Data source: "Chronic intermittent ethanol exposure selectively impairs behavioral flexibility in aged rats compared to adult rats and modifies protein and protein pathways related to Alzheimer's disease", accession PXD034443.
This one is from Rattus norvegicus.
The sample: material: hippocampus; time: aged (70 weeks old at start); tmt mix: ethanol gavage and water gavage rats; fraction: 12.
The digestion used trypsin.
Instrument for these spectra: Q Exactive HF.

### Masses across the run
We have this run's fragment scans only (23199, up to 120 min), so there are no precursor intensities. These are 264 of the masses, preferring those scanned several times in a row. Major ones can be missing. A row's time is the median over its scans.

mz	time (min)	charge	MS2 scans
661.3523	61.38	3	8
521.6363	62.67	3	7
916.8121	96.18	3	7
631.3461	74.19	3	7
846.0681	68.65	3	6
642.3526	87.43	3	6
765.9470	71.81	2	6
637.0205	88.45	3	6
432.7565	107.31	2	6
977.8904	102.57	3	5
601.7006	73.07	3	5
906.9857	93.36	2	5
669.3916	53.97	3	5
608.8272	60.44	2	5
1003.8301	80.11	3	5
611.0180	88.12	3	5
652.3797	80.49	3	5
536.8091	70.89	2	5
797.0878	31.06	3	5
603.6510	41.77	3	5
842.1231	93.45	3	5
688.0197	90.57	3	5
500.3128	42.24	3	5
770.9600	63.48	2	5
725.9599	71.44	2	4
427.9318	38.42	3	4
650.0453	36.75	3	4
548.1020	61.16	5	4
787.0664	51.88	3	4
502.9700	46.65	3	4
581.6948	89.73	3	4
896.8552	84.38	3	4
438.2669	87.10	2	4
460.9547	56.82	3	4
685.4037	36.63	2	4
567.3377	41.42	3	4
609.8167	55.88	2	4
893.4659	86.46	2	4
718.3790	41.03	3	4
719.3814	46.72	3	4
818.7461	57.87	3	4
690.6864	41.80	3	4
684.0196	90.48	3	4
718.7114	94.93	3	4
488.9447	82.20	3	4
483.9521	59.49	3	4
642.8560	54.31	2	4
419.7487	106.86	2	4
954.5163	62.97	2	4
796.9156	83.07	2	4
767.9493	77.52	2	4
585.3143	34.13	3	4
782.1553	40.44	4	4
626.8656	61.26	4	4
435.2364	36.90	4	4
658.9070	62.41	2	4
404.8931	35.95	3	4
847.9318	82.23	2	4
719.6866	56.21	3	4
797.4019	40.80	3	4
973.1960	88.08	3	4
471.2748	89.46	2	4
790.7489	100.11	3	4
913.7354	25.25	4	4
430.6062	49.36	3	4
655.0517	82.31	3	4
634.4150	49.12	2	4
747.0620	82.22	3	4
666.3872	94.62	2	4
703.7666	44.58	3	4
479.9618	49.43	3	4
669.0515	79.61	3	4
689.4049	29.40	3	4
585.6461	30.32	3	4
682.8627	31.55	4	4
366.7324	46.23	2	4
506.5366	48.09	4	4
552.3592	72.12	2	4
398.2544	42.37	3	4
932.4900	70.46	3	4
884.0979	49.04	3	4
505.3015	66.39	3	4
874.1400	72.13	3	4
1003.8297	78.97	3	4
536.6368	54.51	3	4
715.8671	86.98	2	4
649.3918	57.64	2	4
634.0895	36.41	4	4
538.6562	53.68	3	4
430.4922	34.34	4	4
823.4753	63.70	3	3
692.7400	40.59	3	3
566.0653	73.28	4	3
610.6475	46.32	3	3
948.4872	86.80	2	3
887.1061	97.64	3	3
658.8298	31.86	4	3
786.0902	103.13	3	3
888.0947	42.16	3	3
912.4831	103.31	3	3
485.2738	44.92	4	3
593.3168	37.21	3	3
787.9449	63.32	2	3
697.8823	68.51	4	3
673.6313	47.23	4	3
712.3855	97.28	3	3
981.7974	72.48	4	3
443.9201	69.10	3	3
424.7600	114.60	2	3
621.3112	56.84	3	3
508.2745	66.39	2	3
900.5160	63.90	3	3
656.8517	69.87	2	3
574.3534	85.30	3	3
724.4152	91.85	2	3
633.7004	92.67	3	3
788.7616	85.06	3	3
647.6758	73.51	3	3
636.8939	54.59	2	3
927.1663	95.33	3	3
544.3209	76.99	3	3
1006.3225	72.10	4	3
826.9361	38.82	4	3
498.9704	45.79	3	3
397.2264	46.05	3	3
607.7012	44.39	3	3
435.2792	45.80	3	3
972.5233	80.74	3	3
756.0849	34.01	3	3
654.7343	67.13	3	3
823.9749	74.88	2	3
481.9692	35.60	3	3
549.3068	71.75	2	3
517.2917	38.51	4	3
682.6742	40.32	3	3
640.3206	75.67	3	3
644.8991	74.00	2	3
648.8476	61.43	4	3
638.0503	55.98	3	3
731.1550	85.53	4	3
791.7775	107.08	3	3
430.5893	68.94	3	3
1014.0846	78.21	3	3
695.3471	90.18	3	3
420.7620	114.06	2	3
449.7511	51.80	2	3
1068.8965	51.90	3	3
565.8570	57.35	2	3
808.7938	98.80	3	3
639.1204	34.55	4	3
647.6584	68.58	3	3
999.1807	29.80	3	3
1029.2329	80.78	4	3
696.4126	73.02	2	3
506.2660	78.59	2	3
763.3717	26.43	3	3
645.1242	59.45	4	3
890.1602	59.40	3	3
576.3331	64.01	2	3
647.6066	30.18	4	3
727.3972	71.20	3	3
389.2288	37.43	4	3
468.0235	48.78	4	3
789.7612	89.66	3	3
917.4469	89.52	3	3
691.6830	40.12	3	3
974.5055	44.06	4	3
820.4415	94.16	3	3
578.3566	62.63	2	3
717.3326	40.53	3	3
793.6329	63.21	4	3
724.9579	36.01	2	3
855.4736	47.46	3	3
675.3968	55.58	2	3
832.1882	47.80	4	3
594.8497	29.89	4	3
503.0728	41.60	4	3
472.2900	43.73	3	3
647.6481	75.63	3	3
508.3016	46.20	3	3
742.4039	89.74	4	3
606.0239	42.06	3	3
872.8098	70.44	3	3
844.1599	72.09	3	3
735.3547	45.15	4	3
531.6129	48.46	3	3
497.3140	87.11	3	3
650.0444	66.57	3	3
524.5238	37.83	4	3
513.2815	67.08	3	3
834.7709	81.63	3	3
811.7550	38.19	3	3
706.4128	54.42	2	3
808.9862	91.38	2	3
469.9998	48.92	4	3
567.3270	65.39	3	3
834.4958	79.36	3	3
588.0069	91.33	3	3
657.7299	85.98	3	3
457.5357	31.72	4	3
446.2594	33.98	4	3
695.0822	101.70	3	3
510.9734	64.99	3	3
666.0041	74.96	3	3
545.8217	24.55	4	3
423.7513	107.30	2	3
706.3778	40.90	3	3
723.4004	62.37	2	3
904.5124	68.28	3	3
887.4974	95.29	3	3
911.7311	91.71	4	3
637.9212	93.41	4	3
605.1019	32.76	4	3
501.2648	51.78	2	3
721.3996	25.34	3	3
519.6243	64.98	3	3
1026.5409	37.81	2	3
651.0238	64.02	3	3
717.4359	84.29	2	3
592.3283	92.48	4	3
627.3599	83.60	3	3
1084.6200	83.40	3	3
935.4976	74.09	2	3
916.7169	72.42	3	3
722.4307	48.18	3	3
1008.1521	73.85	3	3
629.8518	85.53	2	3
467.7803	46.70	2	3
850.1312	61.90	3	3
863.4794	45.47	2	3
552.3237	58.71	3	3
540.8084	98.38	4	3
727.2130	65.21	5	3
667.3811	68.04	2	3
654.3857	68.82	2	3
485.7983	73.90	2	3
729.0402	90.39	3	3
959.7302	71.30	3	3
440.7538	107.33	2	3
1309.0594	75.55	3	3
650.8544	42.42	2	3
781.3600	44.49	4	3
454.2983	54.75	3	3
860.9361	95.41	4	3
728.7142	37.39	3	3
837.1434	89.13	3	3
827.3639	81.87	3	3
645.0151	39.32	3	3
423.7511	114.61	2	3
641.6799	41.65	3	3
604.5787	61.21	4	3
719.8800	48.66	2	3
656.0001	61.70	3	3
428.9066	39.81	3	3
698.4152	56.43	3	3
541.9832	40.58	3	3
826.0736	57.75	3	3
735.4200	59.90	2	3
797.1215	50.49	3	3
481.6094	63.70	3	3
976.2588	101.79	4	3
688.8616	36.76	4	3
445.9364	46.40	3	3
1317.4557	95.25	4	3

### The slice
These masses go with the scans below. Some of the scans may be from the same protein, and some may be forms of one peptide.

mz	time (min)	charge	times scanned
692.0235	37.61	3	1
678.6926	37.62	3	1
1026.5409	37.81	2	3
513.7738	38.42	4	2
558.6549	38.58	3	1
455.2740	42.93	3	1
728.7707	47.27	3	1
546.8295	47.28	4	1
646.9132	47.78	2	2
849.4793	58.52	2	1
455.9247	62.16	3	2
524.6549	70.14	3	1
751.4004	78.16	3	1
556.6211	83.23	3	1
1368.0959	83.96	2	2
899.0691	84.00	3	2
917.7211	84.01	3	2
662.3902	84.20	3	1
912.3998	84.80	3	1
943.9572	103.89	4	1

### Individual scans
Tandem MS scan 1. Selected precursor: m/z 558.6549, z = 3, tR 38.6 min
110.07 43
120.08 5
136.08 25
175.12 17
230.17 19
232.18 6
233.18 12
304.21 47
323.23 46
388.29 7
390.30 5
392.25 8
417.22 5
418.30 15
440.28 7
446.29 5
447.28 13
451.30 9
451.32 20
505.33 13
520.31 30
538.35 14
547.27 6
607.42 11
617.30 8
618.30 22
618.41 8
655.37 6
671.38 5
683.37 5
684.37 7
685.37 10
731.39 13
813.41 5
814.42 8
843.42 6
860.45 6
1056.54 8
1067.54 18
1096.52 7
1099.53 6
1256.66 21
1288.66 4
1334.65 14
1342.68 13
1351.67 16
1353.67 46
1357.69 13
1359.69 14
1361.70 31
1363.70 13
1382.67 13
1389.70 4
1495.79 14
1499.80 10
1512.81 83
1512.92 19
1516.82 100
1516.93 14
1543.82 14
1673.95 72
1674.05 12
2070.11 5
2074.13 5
Ions assigned: y1 (175.12), y2 (607.42), y2²⁺ (304.21), y6 (1056.54), y8 (1256.66), b1 (418.30), b2 (505.33), b3 (618.41), b7 (1067.54), a1 (390.30), precursor (1673.95)
First choice: (tmtpro)-ISIC(cam)SSDK(tmtpro)R
Confidence: 99%
Other contenders: -

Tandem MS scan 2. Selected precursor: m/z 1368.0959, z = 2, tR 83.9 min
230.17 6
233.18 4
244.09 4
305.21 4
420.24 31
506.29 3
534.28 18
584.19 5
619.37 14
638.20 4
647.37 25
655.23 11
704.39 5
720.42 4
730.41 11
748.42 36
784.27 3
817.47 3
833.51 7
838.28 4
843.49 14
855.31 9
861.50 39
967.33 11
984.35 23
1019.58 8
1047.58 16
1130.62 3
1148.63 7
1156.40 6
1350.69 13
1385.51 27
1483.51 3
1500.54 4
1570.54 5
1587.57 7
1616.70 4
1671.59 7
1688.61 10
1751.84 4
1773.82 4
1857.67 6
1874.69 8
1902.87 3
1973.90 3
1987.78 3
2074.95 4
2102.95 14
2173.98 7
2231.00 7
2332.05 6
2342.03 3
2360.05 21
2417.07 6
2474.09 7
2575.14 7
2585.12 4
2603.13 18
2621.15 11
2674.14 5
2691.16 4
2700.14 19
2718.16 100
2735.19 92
Ions assigned: y10 (984.35), y12 (1156.40), y14 (1385.51), y15 (1500.54), y16 (1587.57), y17 (1688.61), y18 (1874.69), y19 (1987.78), b1 (420.24), b2 (534.28), b3 (647.37), b4 (748.42), b5 (861.50), b6 (1047.58), b7 (1148.63), b9 (1350.69), b13 (1751.84), b14 (1902.87), b15 (1973.90), b16 (2102.95), b17 (2173.98), b18 (2231.00), b19 (2360.05), b20 (2417.07), b21 (2474.09), b22 (2603.13), y2-H2O (244.09), y10-NH3 (967.33), y15-NH3 (1483.51), y16-NH3 (1570.54), y17-NH3 (1671.59), y18-NH3 (1857.67), b4-H2O (730.41), b5-H2O (843.49), b7-H2O (1130.62), b19-H2O (2342.03), b22-H2O (2585.12), a2 (506.29), a3 (619.37), a4 (720.42), a5 (833.51), a6 (1019.58), a16 (2074.95), a19 (2332.05), a22 (2575.14), precursor (2735.19), tag ion (305.21)
First choice: (tmtpro)-DNLTLWTSDTQGDEAEAGEGGEN and a sodium ion in place of a proton (+21.982 Da), position not fixed by the fragments
Confidence: 90%
Other contenders: -

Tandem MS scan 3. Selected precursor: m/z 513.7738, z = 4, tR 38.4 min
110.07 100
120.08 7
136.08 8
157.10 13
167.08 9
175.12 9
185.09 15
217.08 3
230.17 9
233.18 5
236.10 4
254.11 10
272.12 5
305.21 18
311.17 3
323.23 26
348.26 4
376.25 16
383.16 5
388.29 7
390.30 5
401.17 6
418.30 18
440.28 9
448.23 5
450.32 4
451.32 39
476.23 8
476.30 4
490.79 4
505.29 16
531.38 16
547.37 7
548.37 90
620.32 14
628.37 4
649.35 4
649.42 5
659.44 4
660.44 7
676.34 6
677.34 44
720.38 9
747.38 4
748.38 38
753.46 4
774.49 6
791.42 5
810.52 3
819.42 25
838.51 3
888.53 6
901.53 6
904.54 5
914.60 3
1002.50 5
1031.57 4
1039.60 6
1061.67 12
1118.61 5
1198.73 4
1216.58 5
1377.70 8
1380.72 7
Ions assigned: y1 (451.32), y2 (548.37), y3 (649.42), b1 (376.25), b2 (505.29), b3 (620.32), b4 (677.34), b5 (748.38), b6 (819.42), y7-H2O (1031.57), y8-H2O (1118.61), a1 (348.26), a4 (649.35), a5 (720.38), a6 (791.42), internal SPS-H2O (254.11), internal SPS (272.12), internal PSSE (401.17), tag ion (305.21)
First choice: (tmtpro)-AEDGAAPSPSSETPK(tmtpro)
Confidence: 99%
Other contenders: -

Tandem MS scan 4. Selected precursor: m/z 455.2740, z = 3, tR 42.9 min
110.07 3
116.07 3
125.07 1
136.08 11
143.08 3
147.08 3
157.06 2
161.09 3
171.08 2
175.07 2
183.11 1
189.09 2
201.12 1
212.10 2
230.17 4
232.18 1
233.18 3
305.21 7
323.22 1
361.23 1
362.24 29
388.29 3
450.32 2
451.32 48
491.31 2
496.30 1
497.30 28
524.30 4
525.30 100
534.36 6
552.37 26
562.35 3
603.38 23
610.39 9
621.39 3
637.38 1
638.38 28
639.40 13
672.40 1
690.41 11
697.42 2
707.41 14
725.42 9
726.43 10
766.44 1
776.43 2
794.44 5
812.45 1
Ions assigned: y1 (451.32), y2 (552.37), y3 (639.40), y4 (726.43), b1 (362.24), b2 (525.30), b3 (638.38), b4 (725.42), b5 (812.45), y2-H2O (534.36), y3-H2O (621.39), b4-H2O (707.41), b5-H2O (794.44), a2 (497.30), a3 (610.39), a4 (697.42), internal SS-CO (147.08), internal SS-H2O (157.06), internal ST-CO (161.09), internal ST-H2O (171.08), internal SS (175.07), internal LS-H2O (183.11), internal ST (189.09), internal LS (201.12), immonium Y (136.08), tag ion (305.21)
First choice: (tmtpro)-GYLSSTK(tmtpro)
Confidence: 99%
Other contenders: -

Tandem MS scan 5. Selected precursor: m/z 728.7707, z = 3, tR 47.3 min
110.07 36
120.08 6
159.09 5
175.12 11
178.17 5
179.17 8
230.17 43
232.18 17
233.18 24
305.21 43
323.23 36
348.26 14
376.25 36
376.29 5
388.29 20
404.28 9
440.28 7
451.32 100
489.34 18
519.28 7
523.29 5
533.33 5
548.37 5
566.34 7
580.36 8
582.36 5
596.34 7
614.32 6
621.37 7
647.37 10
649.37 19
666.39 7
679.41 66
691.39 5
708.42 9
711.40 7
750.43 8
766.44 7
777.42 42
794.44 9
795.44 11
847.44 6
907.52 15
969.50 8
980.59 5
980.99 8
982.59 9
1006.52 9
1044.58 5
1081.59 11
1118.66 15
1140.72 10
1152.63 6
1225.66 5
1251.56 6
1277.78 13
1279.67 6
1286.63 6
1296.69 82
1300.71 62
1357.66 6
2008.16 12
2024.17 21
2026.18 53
Ions assigned: y1 (451.32), y2 (580.36), y3 (708.42), y4 (1140.72), y5 (1277.78), b1 (404.28), b2 (533.33), b3 (647.37), b4 (794.44), b5 (907.52), b6 (1044.58), y3-NH3 (691.39), a1 (376.29), a4 (766.44), immonium H (110.07), immonium F (120.08), tag ion (305.21)
First choice: (tmtpro)-VENFIHK(tmtpro)QEK(tmtpro)
Confidence: 99%
Other contenders: -

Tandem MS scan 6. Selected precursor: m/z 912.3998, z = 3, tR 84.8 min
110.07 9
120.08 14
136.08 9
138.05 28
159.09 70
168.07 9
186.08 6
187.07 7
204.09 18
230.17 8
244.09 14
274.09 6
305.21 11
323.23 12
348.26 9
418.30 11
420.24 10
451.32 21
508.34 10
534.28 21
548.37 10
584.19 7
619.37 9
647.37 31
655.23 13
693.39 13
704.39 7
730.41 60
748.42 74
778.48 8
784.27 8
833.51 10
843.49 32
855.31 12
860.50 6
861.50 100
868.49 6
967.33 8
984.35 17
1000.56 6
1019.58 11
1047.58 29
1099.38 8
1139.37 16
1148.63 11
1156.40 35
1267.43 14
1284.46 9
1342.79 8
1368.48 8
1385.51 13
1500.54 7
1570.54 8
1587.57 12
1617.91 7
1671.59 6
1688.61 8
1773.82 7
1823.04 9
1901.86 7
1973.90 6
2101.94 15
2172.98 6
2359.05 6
Same neutral mass as scan 2, at another charge. A modification may sit on another residue here, which would move the fragments between the two sites. The peaks in common include scan 2's b6, b7, y10, y12, y14, y15, y16 and y17.
Ions assigned: y6 (584.19), y7 (655.23), y8 (784.27), y9 (855.31), y10 (984.35), y11 (1099.38), y12 (1156.40), y13 (1284.46), y14 (1385.51), y15 (1500.54), y16 (1587.57), y17 (1688.61), b1 (420.24), b2 (534.28), b3 (647.37), b4 (748.42), b5 (861.50), b6 (1047.58), b7 (1148.63), y10-NH3 (967.33), y12-NH3 (1139.37), y13-NH3 (1267.43), y14-NH3 (1368.48), y16-NH3 (1570.54), y17-NH3 (1671.59), b4-H2O (730.41), b5-H2O (843.49), a3 (619.37), a5 (833.51), a6 (1019.58), internal GE (187.07), internal GEG (244.09), immonium W (159.09), tag ion (305.21)
First choice: (tmtpro)-DNLTLWTSDTQGDEAEAGEGGEN plus a sodium ion in place of a proton (+21.982 Da), site not determined
Confidence: 90%
Other contenders: -

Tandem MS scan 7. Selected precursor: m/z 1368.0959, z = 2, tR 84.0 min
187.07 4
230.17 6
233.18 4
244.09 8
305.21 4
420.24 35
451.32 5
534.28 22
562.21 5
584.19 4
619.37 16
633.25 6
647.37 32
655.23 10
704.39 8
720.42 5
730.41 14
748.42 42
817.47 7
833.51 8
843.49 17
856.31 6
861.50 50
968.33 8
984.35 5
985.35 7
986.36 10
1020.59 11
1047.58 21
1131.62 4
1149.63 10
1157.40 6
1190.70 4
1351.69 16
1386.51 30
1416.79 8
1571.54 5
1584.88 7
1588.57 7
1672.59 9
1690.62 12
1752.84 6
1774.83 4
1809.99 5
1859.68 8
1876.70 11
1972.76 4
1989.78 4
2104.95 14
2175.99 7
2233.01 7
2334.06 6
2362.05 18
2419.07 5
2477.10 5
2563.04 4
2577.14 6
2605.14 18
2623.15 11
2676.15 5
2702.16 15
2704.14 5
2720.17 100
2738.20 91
Ions assigned: y6 (584.19), y7 (655.23), y10 (984.35), b1 (420.24), b2 (534.28), b3 (647.37), b4 (748.42), b5 (861.50), b6 (1047.58), y2-H2O (244.09), b4-H2O (730.41), b5-H2O (843.49), a3 (619.37), a4 (720.42), a5 (833.51), tag ion (305.21)
First choice: (tmtpro)-DNLTLWTSDTQGDEAEAGEGGEN with a sodium ion in place of a proton (+21.982 Da) (unlocalised)
Confidence: 40%
Other contenders: -

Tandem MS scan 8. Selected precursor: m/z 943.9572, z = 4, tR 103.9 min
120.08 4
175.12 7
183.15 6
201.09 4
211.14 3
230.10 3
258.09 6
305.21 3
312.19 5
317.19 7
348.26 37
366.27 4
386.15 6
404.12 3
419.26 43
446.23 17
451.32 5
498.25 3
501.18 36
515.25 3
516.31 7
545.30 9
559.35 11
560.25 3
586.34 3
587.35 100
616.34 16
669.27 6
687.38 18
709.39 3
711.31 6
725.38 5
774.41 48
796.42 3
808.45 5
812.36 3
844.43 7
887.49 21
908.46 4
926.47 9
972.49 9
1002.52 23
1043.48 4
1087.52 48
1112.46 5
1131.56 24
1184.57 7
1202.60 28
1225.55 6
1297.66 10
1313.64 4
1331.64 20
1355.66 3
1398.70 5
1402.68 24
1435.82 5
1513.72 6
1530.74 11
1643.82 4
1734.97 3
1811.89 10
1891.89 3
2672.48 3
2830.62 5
Ions assigned: y1 (175.12), y3 (317.19), y4 (446.23), y5 (545.30), y6 (616.34), y7 (687.38), y8 (774.41), y9 (887.49), y10 (1002.52), y11 (1131.56), y12 (1202.60), y13 (1331.64), y14 (1402.68), y15 (1530.74), y16 (1643.82), b1 (419.26), b2 (516.31), b3 (587.35), b5 (844.43), b6 (972.49), b7 (1087.52), b8 (1184.57), b9 (1297.66), b10 (1398.70), b14 (1811.89), y13-H2O (1313.64), y15-NH3 (1513.72), a3 (559.35), internal PI-CO (183.15), internal AE (201.09), internal PI (211.14), internal PC(cam)-CO (230.10), internal PC(cam) (258.09), internal PIT (312.19), internal PC(cam)Q (386.15), internal C(cam)QD (404.12), internal PITGE (498.25), internal PC(cam)QD (501.18), internal PAPC(cam)QD (669.27), internal PC(cam)QDPI (711.31), tag ion (305.21)
First choice: (tmtpro)-NPAPC(cam)QDPITGENLASC(cam)LQAEAEDISAAVEAAR
Confidence: 99%
Other contenders: -

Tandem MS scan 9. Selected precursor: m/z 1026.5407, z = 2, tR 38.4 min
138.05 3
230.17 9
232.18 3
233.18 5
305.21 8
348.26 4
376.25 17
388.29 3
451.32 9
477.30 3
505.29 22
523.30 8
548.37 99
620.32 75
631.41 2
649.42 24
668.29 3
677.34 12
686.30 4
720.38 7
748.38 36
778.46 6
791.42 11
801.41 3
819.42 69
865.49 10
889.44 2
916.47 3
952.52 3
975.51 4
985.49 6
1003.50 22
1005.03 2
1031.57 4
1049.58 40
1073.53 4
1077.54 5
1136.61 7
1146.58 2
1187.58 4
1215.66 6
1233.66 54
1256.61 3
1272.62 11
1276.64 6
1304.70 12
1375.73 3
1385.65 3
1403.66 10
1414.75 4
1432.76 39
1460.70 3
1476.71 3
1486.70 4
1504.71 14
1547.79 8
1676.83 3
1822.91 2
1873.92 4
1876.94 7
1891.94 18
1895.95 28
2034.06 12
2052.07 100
Same neutral mass as scan 3, at another charge and at about the same time. The peaks in common include that scan's b2, b3, b4, b5, b6, y1, y2 and y3.
Ions assigned: y1 (451.32), y2 (548.37), y3 (649.42), y4 (778.46), y5 (865.49), y6 (952.52), y7 (1049.58), y8 (1136.61), y9 (1233.66), y10 (1304.70), y11 (1375.73), y12 (1432.76), y13 (1547.79), y14 (1676.83), b1 (376.25), b2 (505.29), b3 (620.32), b4 (677.34), b5 (748.38), b6 (819.42), b7 (916.47), b8 (1003.50), b10 (1187.58), b12 (1403.66), b13 (1504.71), y3-H2O (631.41), y7-H2O (1031.57), y9-H2O (1215.66), y12-H2O (1414.75), b6-H2O (801.41), b8-H2O (985.49), b11-H2O (1256.61), b12-H2O (1385.65), b13-H2O (1486.70), a1 (348.26), a2 (477.30), a5 (720.38), a6 (791.42), a8 (975.51), a13 (1476.71), precursor (2052.07), tag ion (305.21)
First choice: (tmtpro)-AEDGAAPSPSSETPK(tmtpro)
Confidence: 99%
Other contenders: -

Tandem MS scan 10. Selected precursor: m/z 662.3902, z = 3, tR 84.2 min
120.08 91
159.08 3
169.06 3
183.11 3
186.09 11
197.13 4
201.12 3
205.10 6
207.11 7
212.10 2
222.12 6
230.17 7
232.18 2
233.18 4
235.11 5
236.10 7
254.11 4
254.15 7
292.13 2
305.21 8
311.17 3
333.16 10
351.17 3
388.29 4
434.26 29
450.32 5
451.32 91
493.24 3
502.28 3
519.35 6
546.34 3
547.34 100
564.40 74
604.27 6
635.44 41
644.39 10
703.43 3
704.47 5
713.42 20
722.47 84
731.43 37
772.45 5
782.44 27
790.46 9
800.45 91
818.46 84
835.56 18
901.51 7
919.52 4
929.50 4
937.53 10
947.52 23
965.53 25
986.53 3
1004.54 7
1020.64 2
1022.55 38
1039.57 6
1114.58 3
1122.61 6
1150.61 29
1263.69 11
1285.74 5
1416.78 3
Ions assigned: y1 (451.32), y2 (564.40), y3 (635.44), y4 (722.47), y5 (835.56), y7 (1020.64), b1 (434.26), b2 (547.34), b3 (644.39), b4 (731.43), b5 (818.46), b6 (965.53), b7 (1022.55), b8 (1150.61), b9 (1263.69), y4-H2O (704.47), b4-H2O (713.42), b5-H2O (800.45), b6-H2O (947.52), b7-H2O (1004.54), a2 (519.35), a4 (703.43), a5 (790.46), a6 (937.53), a8 (1122.61), internal SA (159.08), internal LS-H2O (183.11), internal GQ (186.09), internal LS (201.12), internal FG (205.10), internal SF-CO (207.11), internal SF (235.11), internal SFG (292.13), internal FGQ (333.16), internal PSSFGQ (604.27), immonium F (120.08), tag ion (305.21)
First choice: (tmtpro)-ELPSSFGQLSALK(tmtpro)
Confidence: 99%
Other contenders: -

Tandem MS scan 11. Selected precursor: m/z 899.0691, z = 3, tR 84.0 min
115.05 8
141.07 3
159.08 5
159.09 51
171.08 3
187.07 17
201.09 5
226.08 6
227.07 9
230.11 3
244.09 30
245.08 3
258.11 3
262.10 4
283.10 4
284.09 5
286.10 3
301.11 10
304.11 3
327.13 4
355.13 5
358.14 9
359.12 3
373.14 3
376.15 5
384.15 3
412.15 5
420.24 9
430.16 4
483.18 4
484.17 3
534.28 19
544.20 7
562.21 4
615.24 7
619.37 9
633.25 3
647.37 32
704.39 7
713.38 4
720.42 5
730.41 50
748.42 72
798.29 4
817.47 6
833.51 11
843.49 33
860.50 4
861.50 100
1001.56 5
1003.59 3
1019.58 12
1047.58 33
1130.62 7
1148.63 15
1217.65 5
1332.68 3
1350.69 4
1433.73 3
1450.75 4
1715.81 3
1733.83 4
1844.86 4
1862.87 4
Relative to scan 2, this peptide measures about 39.99 Da lighter. Recurring here: scan 2's b1, b2, b3, b4, b5, b6, b7 and b9. Shifted by that mass: that scan's b14 to 1862.87.
Ions assigned: y2 (262.10), y4 (376.15), y6 (562.21), y7 (633.25), b1 (420.24), b2 (534.28), b3 (647.37), b4 (748.42), b5 (861.50), b6 (1047.58), b7 (1148.63), b9 (1350.69), b10 (1433.73), b13 (1733.83), b14 (1862.87), y1-H2O (115.05), y2-H2O (244.09), y2-NH3 (245.08), y3-H2O (301.11), y4-H2O (358.14), y4-NH3 (359.12), y6-H2O (544.20), y7-H2O (615.24), b4-H2O (730.41), b5-H2O (843.49), b7-H2O (1130.62), b8-H2O (1217.65), b9-H2O (1332.68), b13-H2O (1715.81), b14-H2O (1844.86), a3 (619.37), a4 (720.42), a5 (833.51), a6 (1019.58), internal GE-CO (159.08), internal GE (187.07), internal EA (201.09), internal EAG (258.11), internal SDT(-h2o) (286.10), internal TSD (304.11), internal DT(-h2o)Q (327.13), internal GDEA (373.14), internal DT(-h2o)QG (384.15), internal QGDE (430.16), immonium W (159.09)
First choice: (tmtpro)-DNLTLWTSDT(-h2o)QGDEAEAGEGGEN
Confidence: 50%
Other contenders: (tmtpro)-DNLTLWTSDTQGD(-h2o)EAEAGEGGEN - 20%

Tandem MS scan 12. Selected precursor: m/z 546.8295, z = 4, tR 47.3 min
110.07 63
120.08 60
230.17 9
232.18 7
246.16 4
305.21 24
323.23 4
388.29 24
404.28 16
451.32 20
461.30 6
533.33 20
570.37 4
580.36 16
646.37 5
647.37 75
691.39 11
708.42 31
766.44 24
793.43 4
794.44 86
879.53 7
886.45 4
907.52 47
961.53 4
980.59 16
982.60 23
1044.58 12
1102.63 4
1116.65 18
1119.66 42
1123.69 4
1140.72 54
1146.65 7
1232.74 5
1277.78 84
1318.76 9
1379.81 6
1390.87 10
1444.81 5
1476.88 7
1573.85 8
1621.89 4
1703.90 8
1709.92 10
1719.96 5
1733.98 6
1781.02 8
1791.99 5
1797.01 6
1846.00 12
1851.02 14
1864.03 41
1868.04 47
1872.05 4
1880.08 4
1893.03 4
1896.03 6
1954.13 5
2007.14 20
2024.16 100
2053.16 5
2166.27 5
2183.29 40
The same neutral mass as scan 5, in a different charge state and at about the same time. The peaks in common include scan 5's b4, b5, b6, y1, y2, y3, y4 and y5.
Ions assigned: y1 (451.32), y2 (580.36), y3 (708.42), y4 (1140.72), y5 (1277.78), y6 (1390.87), y9 (1781.02), b1 (404.28), b2 (533.33), b3 (647.37), b4 (794.44), b5 (907.52), b6 (1044.58), b7 (1476.88), b9 (1733.98), y3-NH3 (691.39), y4-NH3 (1123.69), a4 (766.44), a5 (879.53), internal HK(tmtpro) (570.37), immonium H (110.07), immonium F (120.08), tag ion (305.21)
First choice: (tmtpro)-VENFIHK(tmtpro)QEK(tmtpro)
Confidence: 99%
Other contenders: -

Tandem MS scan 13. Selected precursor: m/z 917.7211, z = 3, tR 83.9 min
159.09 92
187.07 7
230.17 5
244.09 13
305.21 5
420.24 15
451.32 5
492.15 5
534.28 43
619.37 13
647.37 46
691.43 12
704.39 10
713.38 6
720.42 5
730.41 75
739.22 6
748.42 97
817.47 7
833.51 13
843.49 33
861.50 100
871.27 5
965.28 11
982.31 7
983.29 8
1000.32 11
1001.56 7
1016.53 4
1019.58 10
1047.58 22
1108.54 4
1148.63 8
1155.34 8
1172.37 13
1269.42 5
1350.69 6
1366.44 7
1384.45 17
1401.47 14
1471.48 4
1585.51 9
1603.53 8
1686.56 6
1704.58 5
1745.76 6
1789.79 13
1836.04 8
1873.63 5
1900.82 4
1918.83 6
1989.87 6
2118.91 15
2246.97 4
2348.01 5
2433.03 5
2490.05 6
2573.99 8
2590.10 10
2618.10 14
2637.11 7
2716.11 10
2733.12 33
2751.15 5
Against scan 6, the neutral mass is about 15.96 Da heavier. Shared peaks include scan 6's b1, b2, b3, b4, b5, b6 and b7. Moved by the same mass: scan 6's y12 to 1172.37, y14 to 1401.47, y16 to 1603.53, y17 to 1704.58.
Ions assigned: y12 (1172.37), y14 (1401.47), y16 (1603.53), y17 (1704.58), b1 (420.24), b2 (534.28), b3 (647.37), b4 (748.42), b5 (861.50), b6 (1047.58), b7 (1148.63), b9 (1350.69), b13 (1789.79), b14 (1918.83), b15 (1989.87), b16 (2118.91), b18 (2246.97), b20 (2433.03), b21 (2490.05), y2-H2O (244.09), y12-NH3 (1155.34), y14-NH3 (1384.45), y16-H2O (1585.51), y17-H2O (1686.56), y18-NH3 (1873.63), b4-H2O (730.41), b5-H2O (843.49), b14-H2O (1900.82), a3 (619.37), a4 (720.42), a5 (833.51), a6 (1019.58), precursor (2751.15), internal GE (187.07), immonium W (159.09), tag ion (305.21)
First choice: (tmtpro)-DNLTLWTSDTQGDEAEAGEGGEN + a calcium ion in place of two protons (+37.947 Da) (site open)
Confidence: 90%
Other contenders: -

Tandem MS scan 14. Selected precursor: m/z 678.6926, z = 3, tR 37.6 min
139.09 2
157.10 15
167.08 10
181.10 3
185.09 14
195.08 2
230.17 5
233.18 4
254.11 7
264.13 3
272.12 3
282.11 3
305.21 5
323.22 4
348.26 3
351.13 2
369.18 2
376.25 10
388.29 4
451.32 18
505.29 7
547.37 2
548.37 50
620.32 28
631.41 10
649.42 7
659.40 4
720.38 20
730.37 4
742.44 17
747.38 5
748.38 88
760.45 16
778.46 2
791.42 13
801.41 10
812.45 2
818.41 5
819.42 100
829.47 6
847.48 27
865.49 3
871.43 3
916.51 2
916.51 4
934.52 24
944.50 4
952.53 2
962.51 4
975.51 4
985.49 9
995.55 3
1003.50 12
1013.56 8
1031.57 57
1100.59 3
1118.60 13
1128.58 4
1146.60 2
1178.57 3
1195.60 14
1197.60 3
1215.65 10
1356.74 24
Ions assigned: nothing assigned
First choice: not identified

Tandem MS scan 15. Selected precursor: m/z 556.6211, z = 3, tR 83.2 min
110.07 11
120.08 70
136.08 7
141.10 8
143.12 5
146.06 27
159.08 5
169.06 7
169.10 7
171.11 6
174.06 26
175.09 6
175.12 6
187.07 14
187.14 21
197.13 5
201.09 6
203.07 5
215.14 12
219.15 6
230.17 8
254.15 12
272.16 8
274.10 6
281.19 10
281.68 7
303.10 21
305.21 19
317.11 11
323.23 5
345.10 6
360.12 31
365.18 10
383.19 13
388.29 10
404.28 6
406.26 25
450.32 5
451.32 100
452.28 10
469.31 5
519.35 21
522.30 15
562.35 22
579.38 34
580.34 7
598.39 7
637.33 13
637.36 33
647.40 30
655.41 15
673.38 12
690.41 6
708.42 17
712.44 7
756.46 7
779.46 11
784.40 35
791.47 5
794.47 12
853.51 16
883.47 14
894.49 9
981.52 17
Ions assigned: y1 (451.32), y2 (579.38), y3 (708.42), y4 (779.46), y5 (894.49), y6 (981.52), b1 (174.06), b2 (303.10), b3 (360.12), y2-NH3 (562.35), y2-NH3²⁺ (281.68), y3-H2O (690.41), a1 (146.06), internal GLT-H2O (254.15), internal GLT (272.16), internal SDA (274.10), tag ion (305.21)
First choice: (ac)-MEGLTLSDAEQK(tmtpro)
Confidence: 99%
Other contenders: -

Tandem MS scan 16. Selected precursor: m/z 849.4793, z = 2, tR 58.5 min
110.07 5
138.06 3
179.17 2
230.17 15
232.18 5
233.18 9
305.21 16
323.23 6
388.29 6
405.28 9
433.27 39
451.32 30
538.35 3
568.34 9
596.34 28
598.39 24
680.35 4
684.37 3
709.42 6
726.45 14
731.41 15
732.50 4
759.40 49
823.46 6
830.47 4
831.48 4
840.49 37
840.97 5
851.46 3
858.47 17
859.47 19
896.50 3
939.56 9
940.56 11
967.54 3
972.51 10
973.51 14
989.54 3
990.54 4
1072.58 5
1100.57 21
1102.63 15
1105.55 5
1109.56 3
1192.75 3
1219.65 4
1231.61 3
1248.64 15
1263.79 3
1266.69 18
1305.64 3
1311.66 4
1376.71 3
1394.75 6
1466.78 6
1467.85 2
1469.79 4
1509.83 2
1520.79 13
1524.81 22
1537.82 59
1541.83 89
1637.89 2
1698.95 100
Ions assigned: y1 (451.32), y2 (598.39), y3 (726.45), y4 (840.49), y5 (939.56), y6 (1102.63), b1 (433.27), b2 (596.34), b3 (759.40), b4 (858.47), b5 (972.51), b6 (1100.57), y3-NH3 (709.42), y4-NH3 (823.46), a1 (405.28), a2 (568.34), a3 (731.41), a4 (830.47), a6 (1072.58), precursor-NH3²⁺ (840.97), tag ion (305.21), a4+i (831.48), b4+i (859.47), y5+i (940.56)
First choice: (tmtpro)-QYYVNQFK(tmtpro)
Confidence: 99%
Other contenders: -

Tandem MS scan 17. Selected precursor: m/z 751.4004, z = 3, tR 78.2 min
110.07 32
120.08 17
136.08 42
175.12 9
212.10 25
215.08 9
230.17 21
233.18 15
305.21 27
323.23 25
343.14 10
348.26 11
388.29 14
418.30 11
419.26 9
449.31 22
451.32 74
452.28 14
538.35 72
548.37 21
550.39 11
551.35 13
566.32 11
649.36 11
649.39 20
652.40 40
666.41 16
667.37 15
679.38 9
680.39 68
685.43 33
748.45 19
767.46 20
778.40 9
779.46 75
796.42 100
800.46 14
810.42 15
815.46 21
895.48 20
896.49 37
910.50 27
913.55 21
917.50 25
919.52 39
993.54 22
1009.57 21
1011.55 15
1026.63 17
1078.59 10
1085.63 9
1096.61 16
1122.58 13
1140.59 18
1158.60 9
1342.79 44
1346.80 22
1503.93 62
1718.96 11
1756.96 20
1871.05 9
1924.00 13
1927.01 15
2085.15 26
Ions assigned: y1 (451.32), y2 (538.35), y3 (652.40), y4 (815.46), b1 (419.26), b2 (566.32), b3 (667.37), b4 (796.42), b5 (895.48), b3-H2O (649.36), b4-H2O (778.40), internal PNM (343.14), immonium F (120.08), immonium Y (136.08), tag ion (305.21)
First choice: (tmtpro)-NFTEVLSPNMYNSK(tmtpro)
Confidence: 99%
Other contenders: -

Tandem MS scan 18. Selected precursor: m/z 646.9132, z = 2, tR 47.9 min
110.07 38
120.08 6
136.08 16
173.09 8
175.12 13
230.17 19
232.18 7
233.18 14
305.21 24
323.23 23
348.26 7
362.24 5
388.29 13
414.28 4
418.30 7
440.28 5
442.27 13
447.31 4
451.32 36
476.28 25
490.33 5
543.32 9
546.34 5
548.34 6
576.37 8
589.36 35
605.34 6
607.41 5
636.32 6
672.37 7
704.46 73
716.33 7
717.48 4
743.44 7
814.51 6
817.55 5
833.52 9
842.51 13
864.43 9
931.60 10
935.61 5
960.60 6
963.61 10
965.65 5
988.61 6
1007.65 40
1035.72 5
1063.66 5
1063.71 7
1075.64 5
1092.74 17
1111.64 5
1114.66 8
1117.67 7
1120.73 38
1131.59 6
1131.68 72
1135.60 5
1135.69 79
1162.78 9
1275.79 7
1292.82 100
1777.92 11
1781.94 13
Ions assigned: y1 (451.32), y3 (607.41), y4 (704.46), y5 (817.55), b1 (362.24), b2 (476.28), b3 (589.36), b5 (743.44), b6 (842.51), a6 (814.51), precursor (1292.82), tag ion (305.21)
First choice: (tmtpro)-GNLPGVK(tmtpro)
Confidence: 99%
Other contenders: -

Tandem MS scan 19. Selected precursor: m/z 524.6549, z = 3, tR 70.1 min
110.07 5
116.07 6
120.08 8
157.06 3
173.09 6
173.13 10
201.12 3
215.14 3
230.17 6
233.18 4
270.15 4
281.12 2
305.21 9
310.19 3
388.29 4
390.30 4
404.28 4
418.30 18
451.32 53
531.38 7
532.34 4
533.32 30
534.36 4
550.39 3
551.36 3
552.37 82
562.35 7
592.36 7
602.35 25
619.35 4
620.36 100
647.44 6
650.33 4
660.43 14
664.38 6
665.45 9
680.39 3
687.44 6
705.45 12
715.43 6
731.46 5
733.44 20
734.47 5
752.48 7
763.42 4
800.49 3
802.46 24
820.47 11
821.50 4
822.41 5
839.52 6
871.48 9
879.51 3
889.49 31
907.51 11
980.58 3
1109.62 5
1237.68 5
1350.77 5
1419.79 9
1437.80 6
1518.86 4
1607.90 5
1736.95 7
Ions assigned: y1 (451.32), y2 (552.37), y3 (665.45), y4 (752.48), y5 (839.52), b1 (418.30), b2 (533.32), b3 (620.36), b4 (733.44), b5 (820.47), b6 (907.51), y2-H2O (534.36), y3-H2O (647.44), y4-H2O (734.47), y5-H2O (821.50), b3-H2O (602.35), b4-H2O (715.43), b5-H2O (802.46), b6-H2O (889.49), a1 (390.30), a3 (592.36), a4 (705.45), a6 (879.51), internal SI-CO (173.13), internal SI (201.12), internal LT (215.14), tag ion (305.21)
First choice: (tmtpro)-IDSISSLTK(tmtpro)
Confidence: 99%
Other contenders: -

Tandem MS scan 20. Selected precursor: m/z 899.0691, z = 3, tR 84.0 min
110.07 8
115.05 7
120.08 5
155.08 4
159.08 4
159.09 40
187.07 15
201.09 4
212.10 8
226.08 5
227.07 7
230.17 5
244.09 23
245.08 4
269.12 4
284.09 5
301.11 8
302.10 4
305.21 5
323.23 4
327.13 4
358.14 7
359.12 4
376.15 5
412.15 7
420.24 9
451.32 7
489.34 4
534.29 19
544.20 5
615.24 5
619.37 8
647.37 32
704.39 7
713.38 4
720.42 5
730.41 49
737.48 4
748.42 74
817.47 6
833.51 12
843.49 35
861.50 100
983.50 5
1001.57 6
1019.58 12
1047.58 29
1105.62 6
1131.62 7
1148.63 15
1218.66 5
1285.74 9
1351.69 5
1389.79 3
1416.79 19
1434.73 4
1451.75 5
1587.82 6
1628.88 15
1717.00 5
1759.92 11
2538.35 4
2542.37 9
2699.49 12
Relative to scan 2, this peptide measures about 39.99 Da lighter. Shared peaks include that scan's b1, b2, b3, b4, b5, b6 and b7.
Ions assigned: y2 (244.09), y3 (301.11), y4 (358.14), y6 (544.20), y7 (615.24), b1 (420.24), b2 (534.29), b3 (647.37), b4 (748.42), b5 (861.50), b6 (1047.58), b7 (1148.63), y1-H2O (115.05), y2-H2O (226.08), y2-NH3 (227.07), y3-NH3 (284.09), b4-H2O (730.41), b5-H2O (843.49), a3 (619.37), a4 (720.42), a5 (833.51), a6 (1019.58), internal GE-CO (159.08), internal GE (187.07), internal EA (201.09), internal DE (245.08), internal GDE (302.10), immonium W (159.09), tag ion (305.21)
First choice: (tmtpro)-DNLTLWTSDTQGDEAEAGEGGE(-h2o)N
Confidence: 65%
Other contenders: (tmtpro)-DNLTLWTSDTQGD(-h2o)EAEAGEGGEN - 5%

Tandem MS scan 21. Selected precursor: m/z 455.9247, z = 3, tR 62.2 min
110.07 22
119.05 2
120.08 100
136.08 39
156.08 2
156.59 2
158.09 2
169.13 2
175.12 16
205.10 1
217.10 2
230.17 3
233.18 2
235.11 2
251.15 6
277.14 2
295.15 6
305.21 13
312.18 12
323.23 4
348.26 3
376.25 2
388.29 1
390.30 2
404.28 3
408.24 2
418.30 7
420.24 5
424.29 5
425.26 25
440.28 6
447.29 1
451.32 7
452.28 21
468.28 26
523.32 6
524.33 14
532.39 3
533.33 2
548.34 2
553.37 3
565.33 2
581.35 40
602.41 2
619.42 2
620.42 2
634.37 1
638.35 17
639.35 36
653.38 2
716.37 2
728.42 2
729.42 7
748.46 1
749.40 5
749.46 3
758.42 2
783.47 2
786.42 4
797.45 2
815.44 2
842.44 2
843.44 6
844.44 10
Ions assigned: y1 (175.12), y2 (312.18), y2²⁺ (156.59), y3 (425.26), y4 (524.33), y5 (581.35), y6 (728.42), y7 (843.44), b1 (452.28), b2 (523.32), b3 (638.35), b5 (842.44), y1-NH3 (158.09), y2-NH3 (295.15), y3-NH3 (408.24), a1 (424.29), internal FG (205.10), immonium H (110.07), immonium F (120.08), tag ion (305.21)
First choice: (tmtpro)-FADFGVLHR
Confidence: 99%
Other contenders: -

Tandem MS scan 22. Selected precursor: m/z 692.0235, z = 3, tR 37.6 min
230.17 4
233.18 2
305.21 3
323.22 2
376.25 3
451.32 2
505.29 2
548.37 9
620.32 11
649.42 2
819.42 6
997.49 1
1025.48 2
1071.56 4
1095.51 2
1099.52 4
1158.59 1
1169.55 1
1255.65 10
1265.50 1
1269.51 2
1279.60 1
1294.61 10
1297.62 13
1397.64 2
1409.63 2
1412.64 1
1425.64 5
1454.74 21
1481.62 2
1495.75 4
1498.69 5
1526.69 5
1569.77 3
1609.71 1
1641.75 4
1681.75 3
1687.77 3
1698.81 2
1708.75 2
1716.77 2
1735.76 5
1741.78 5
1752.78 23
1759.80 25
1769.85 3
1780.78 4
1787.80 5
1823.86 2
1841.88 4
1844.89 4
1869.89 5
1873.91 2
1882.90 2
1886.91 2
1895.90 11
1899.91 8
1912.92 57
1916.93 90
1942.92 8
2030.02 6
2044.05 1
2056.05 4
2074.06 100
Compared with scan 9, this peptide measures about 21.98 Da heavier. The peaks in common include scan 9's b1, b2, b3, b6, y1, y2 and y3. Shifted by that mass: that scan's b12 to 1425.64, b13 to 1526.69, y7 to 1071.56, y8 to 1158.59, y9 to 1255.65.
Ions assigned: y1 (451.32), y2 (548.37), y3 (649.42), y7 (1071.56), y8 (1158.59), y9 (1255.65), y12 (1454.74), y13 (1569.77), y14 (1698.81), b1 (376.25), b2 (505.29), b3 (620.32), b6 (819.42), b12 (1425.64), b13 (1526.69), a12 (1397.64), a13 (1498.69), precursor (2074.06), tag ion (305.21)
First choice: (tmtpro)-AEDGAAPSPSSETPK(tmtpro) with a sodium ion in place of a proton (+21.982 Da) (unlocalised)
Confidence: 90%
Other contenders: -

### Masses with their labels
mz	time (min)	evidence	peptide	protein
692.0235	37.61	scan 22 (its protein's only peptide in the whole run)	(tmtpro)-AEDGAAPSPSSETPK(tmtpro) plus a sodium ion in place of a proton (+21.982 Da), site not determined	Marcks (rests on one peptide)
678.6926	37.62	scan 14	not assigned	-
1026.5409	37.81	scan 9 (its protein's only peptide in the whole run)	(tmtpro)-AEDGAAPSPSSETPK(tmtpro)	Marcks (rests on one peptide)
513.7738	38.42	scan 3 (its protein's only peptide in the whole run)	(tmtpro)-AEDGAAPSPSSETPK(tmtpro)	Marcks (rests on one peptide)
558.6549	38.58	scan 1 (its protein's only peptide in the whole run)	(tmtpro)-ISIC(cam)SSDK(tmtpro)R	Hdac1 (rests on one peptide)
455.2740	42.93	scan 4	(tmtpro)-GYLSSTK(tmtpro)	Rtn3
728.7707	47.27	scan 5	(tmtpro)-VENFIHK(tmtpro)QEK(tmtpro)	Pitpna
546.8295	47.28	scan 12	(tmtpro)-VENFIHK(tmtpro)QEK(tmtpro)	Pitpna
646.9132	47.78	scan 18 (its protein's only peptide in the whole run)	(tmtpro)-GNLPGVK(tmtpro)	P4ha1 (rests on one peptide)
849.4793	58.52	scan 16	(tmtpro)-QYYVNQFK(tmtpro)	Reps1
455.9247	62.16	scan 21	(tmtpro)-FADFGVLHR	Tars3
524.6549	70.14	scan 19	(tmtpro)-IDSISSLTK(tmtpro)	Rtn3
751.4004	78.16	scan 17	(tmtpro)-NFTEVLSPNMYNSK(tmtpro)	Tars3
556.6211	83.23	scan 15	(ac)-MEGLTLSDAEQK(tmtpro)	Reps1
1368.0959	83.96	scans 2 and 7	(tmtpro)-DNLTLWTSDTQGDEAEAGEGGEN with a sodium ion in place of a proton (+21.982 Da) (unlocalised)	Ywhaz
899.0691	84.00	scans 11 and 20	(tmtpro)-DNLTLWTSDTQGDEAEAGEGGE(-h2o)N (uncertain)	Ywhaz, if the peptide is right
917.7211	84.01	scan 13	(tmtpro)-DNLTLWTSDTQGDEAEAGEGGEN with a calcium ion in place of two protons (+37.947 Da) (unlocalised)	Ywhaz
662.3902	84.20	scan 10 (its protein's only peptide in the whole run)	(tmtpro)-ELPSSFGQLSALK(tmtpro)	Lrrc57 (rests on one peptide)
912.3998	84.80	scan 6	(tmtpro)-DNLTLWTSDTQGDEAEAGEGGEN with a sodium ion in place of a proton (+21.982 Da); the site is not settled	Ywhaz
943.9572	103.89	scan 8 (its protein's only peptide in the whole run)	(tmtpro)-NPAPC(cam)QDPITGENLASC(cam)LQAEAEDISAAVEAAR	Aldh16a1 (rests on one peptide)

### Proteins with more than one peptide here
- Scans 4 and 19: 2 peptides of Reticulon-3 (Rtn3, Q6RJR6). These scans cover residues 382-388 and 726-734 of its 940 residues.
- Scans 15 and 16: 2 peptides of RALBP1 associated Eps domain containing 1 (Reps1, A0ABK0LDV5). These scans cover residues 1-12 and 287-294 of its 796 residues.
- Scans 17 and 21: 2 peptides of threonine--tRNA ligase (Tars3, A0A8I6AAW1). These scans cover residues 435-448 and 501-509 of its 790 residues.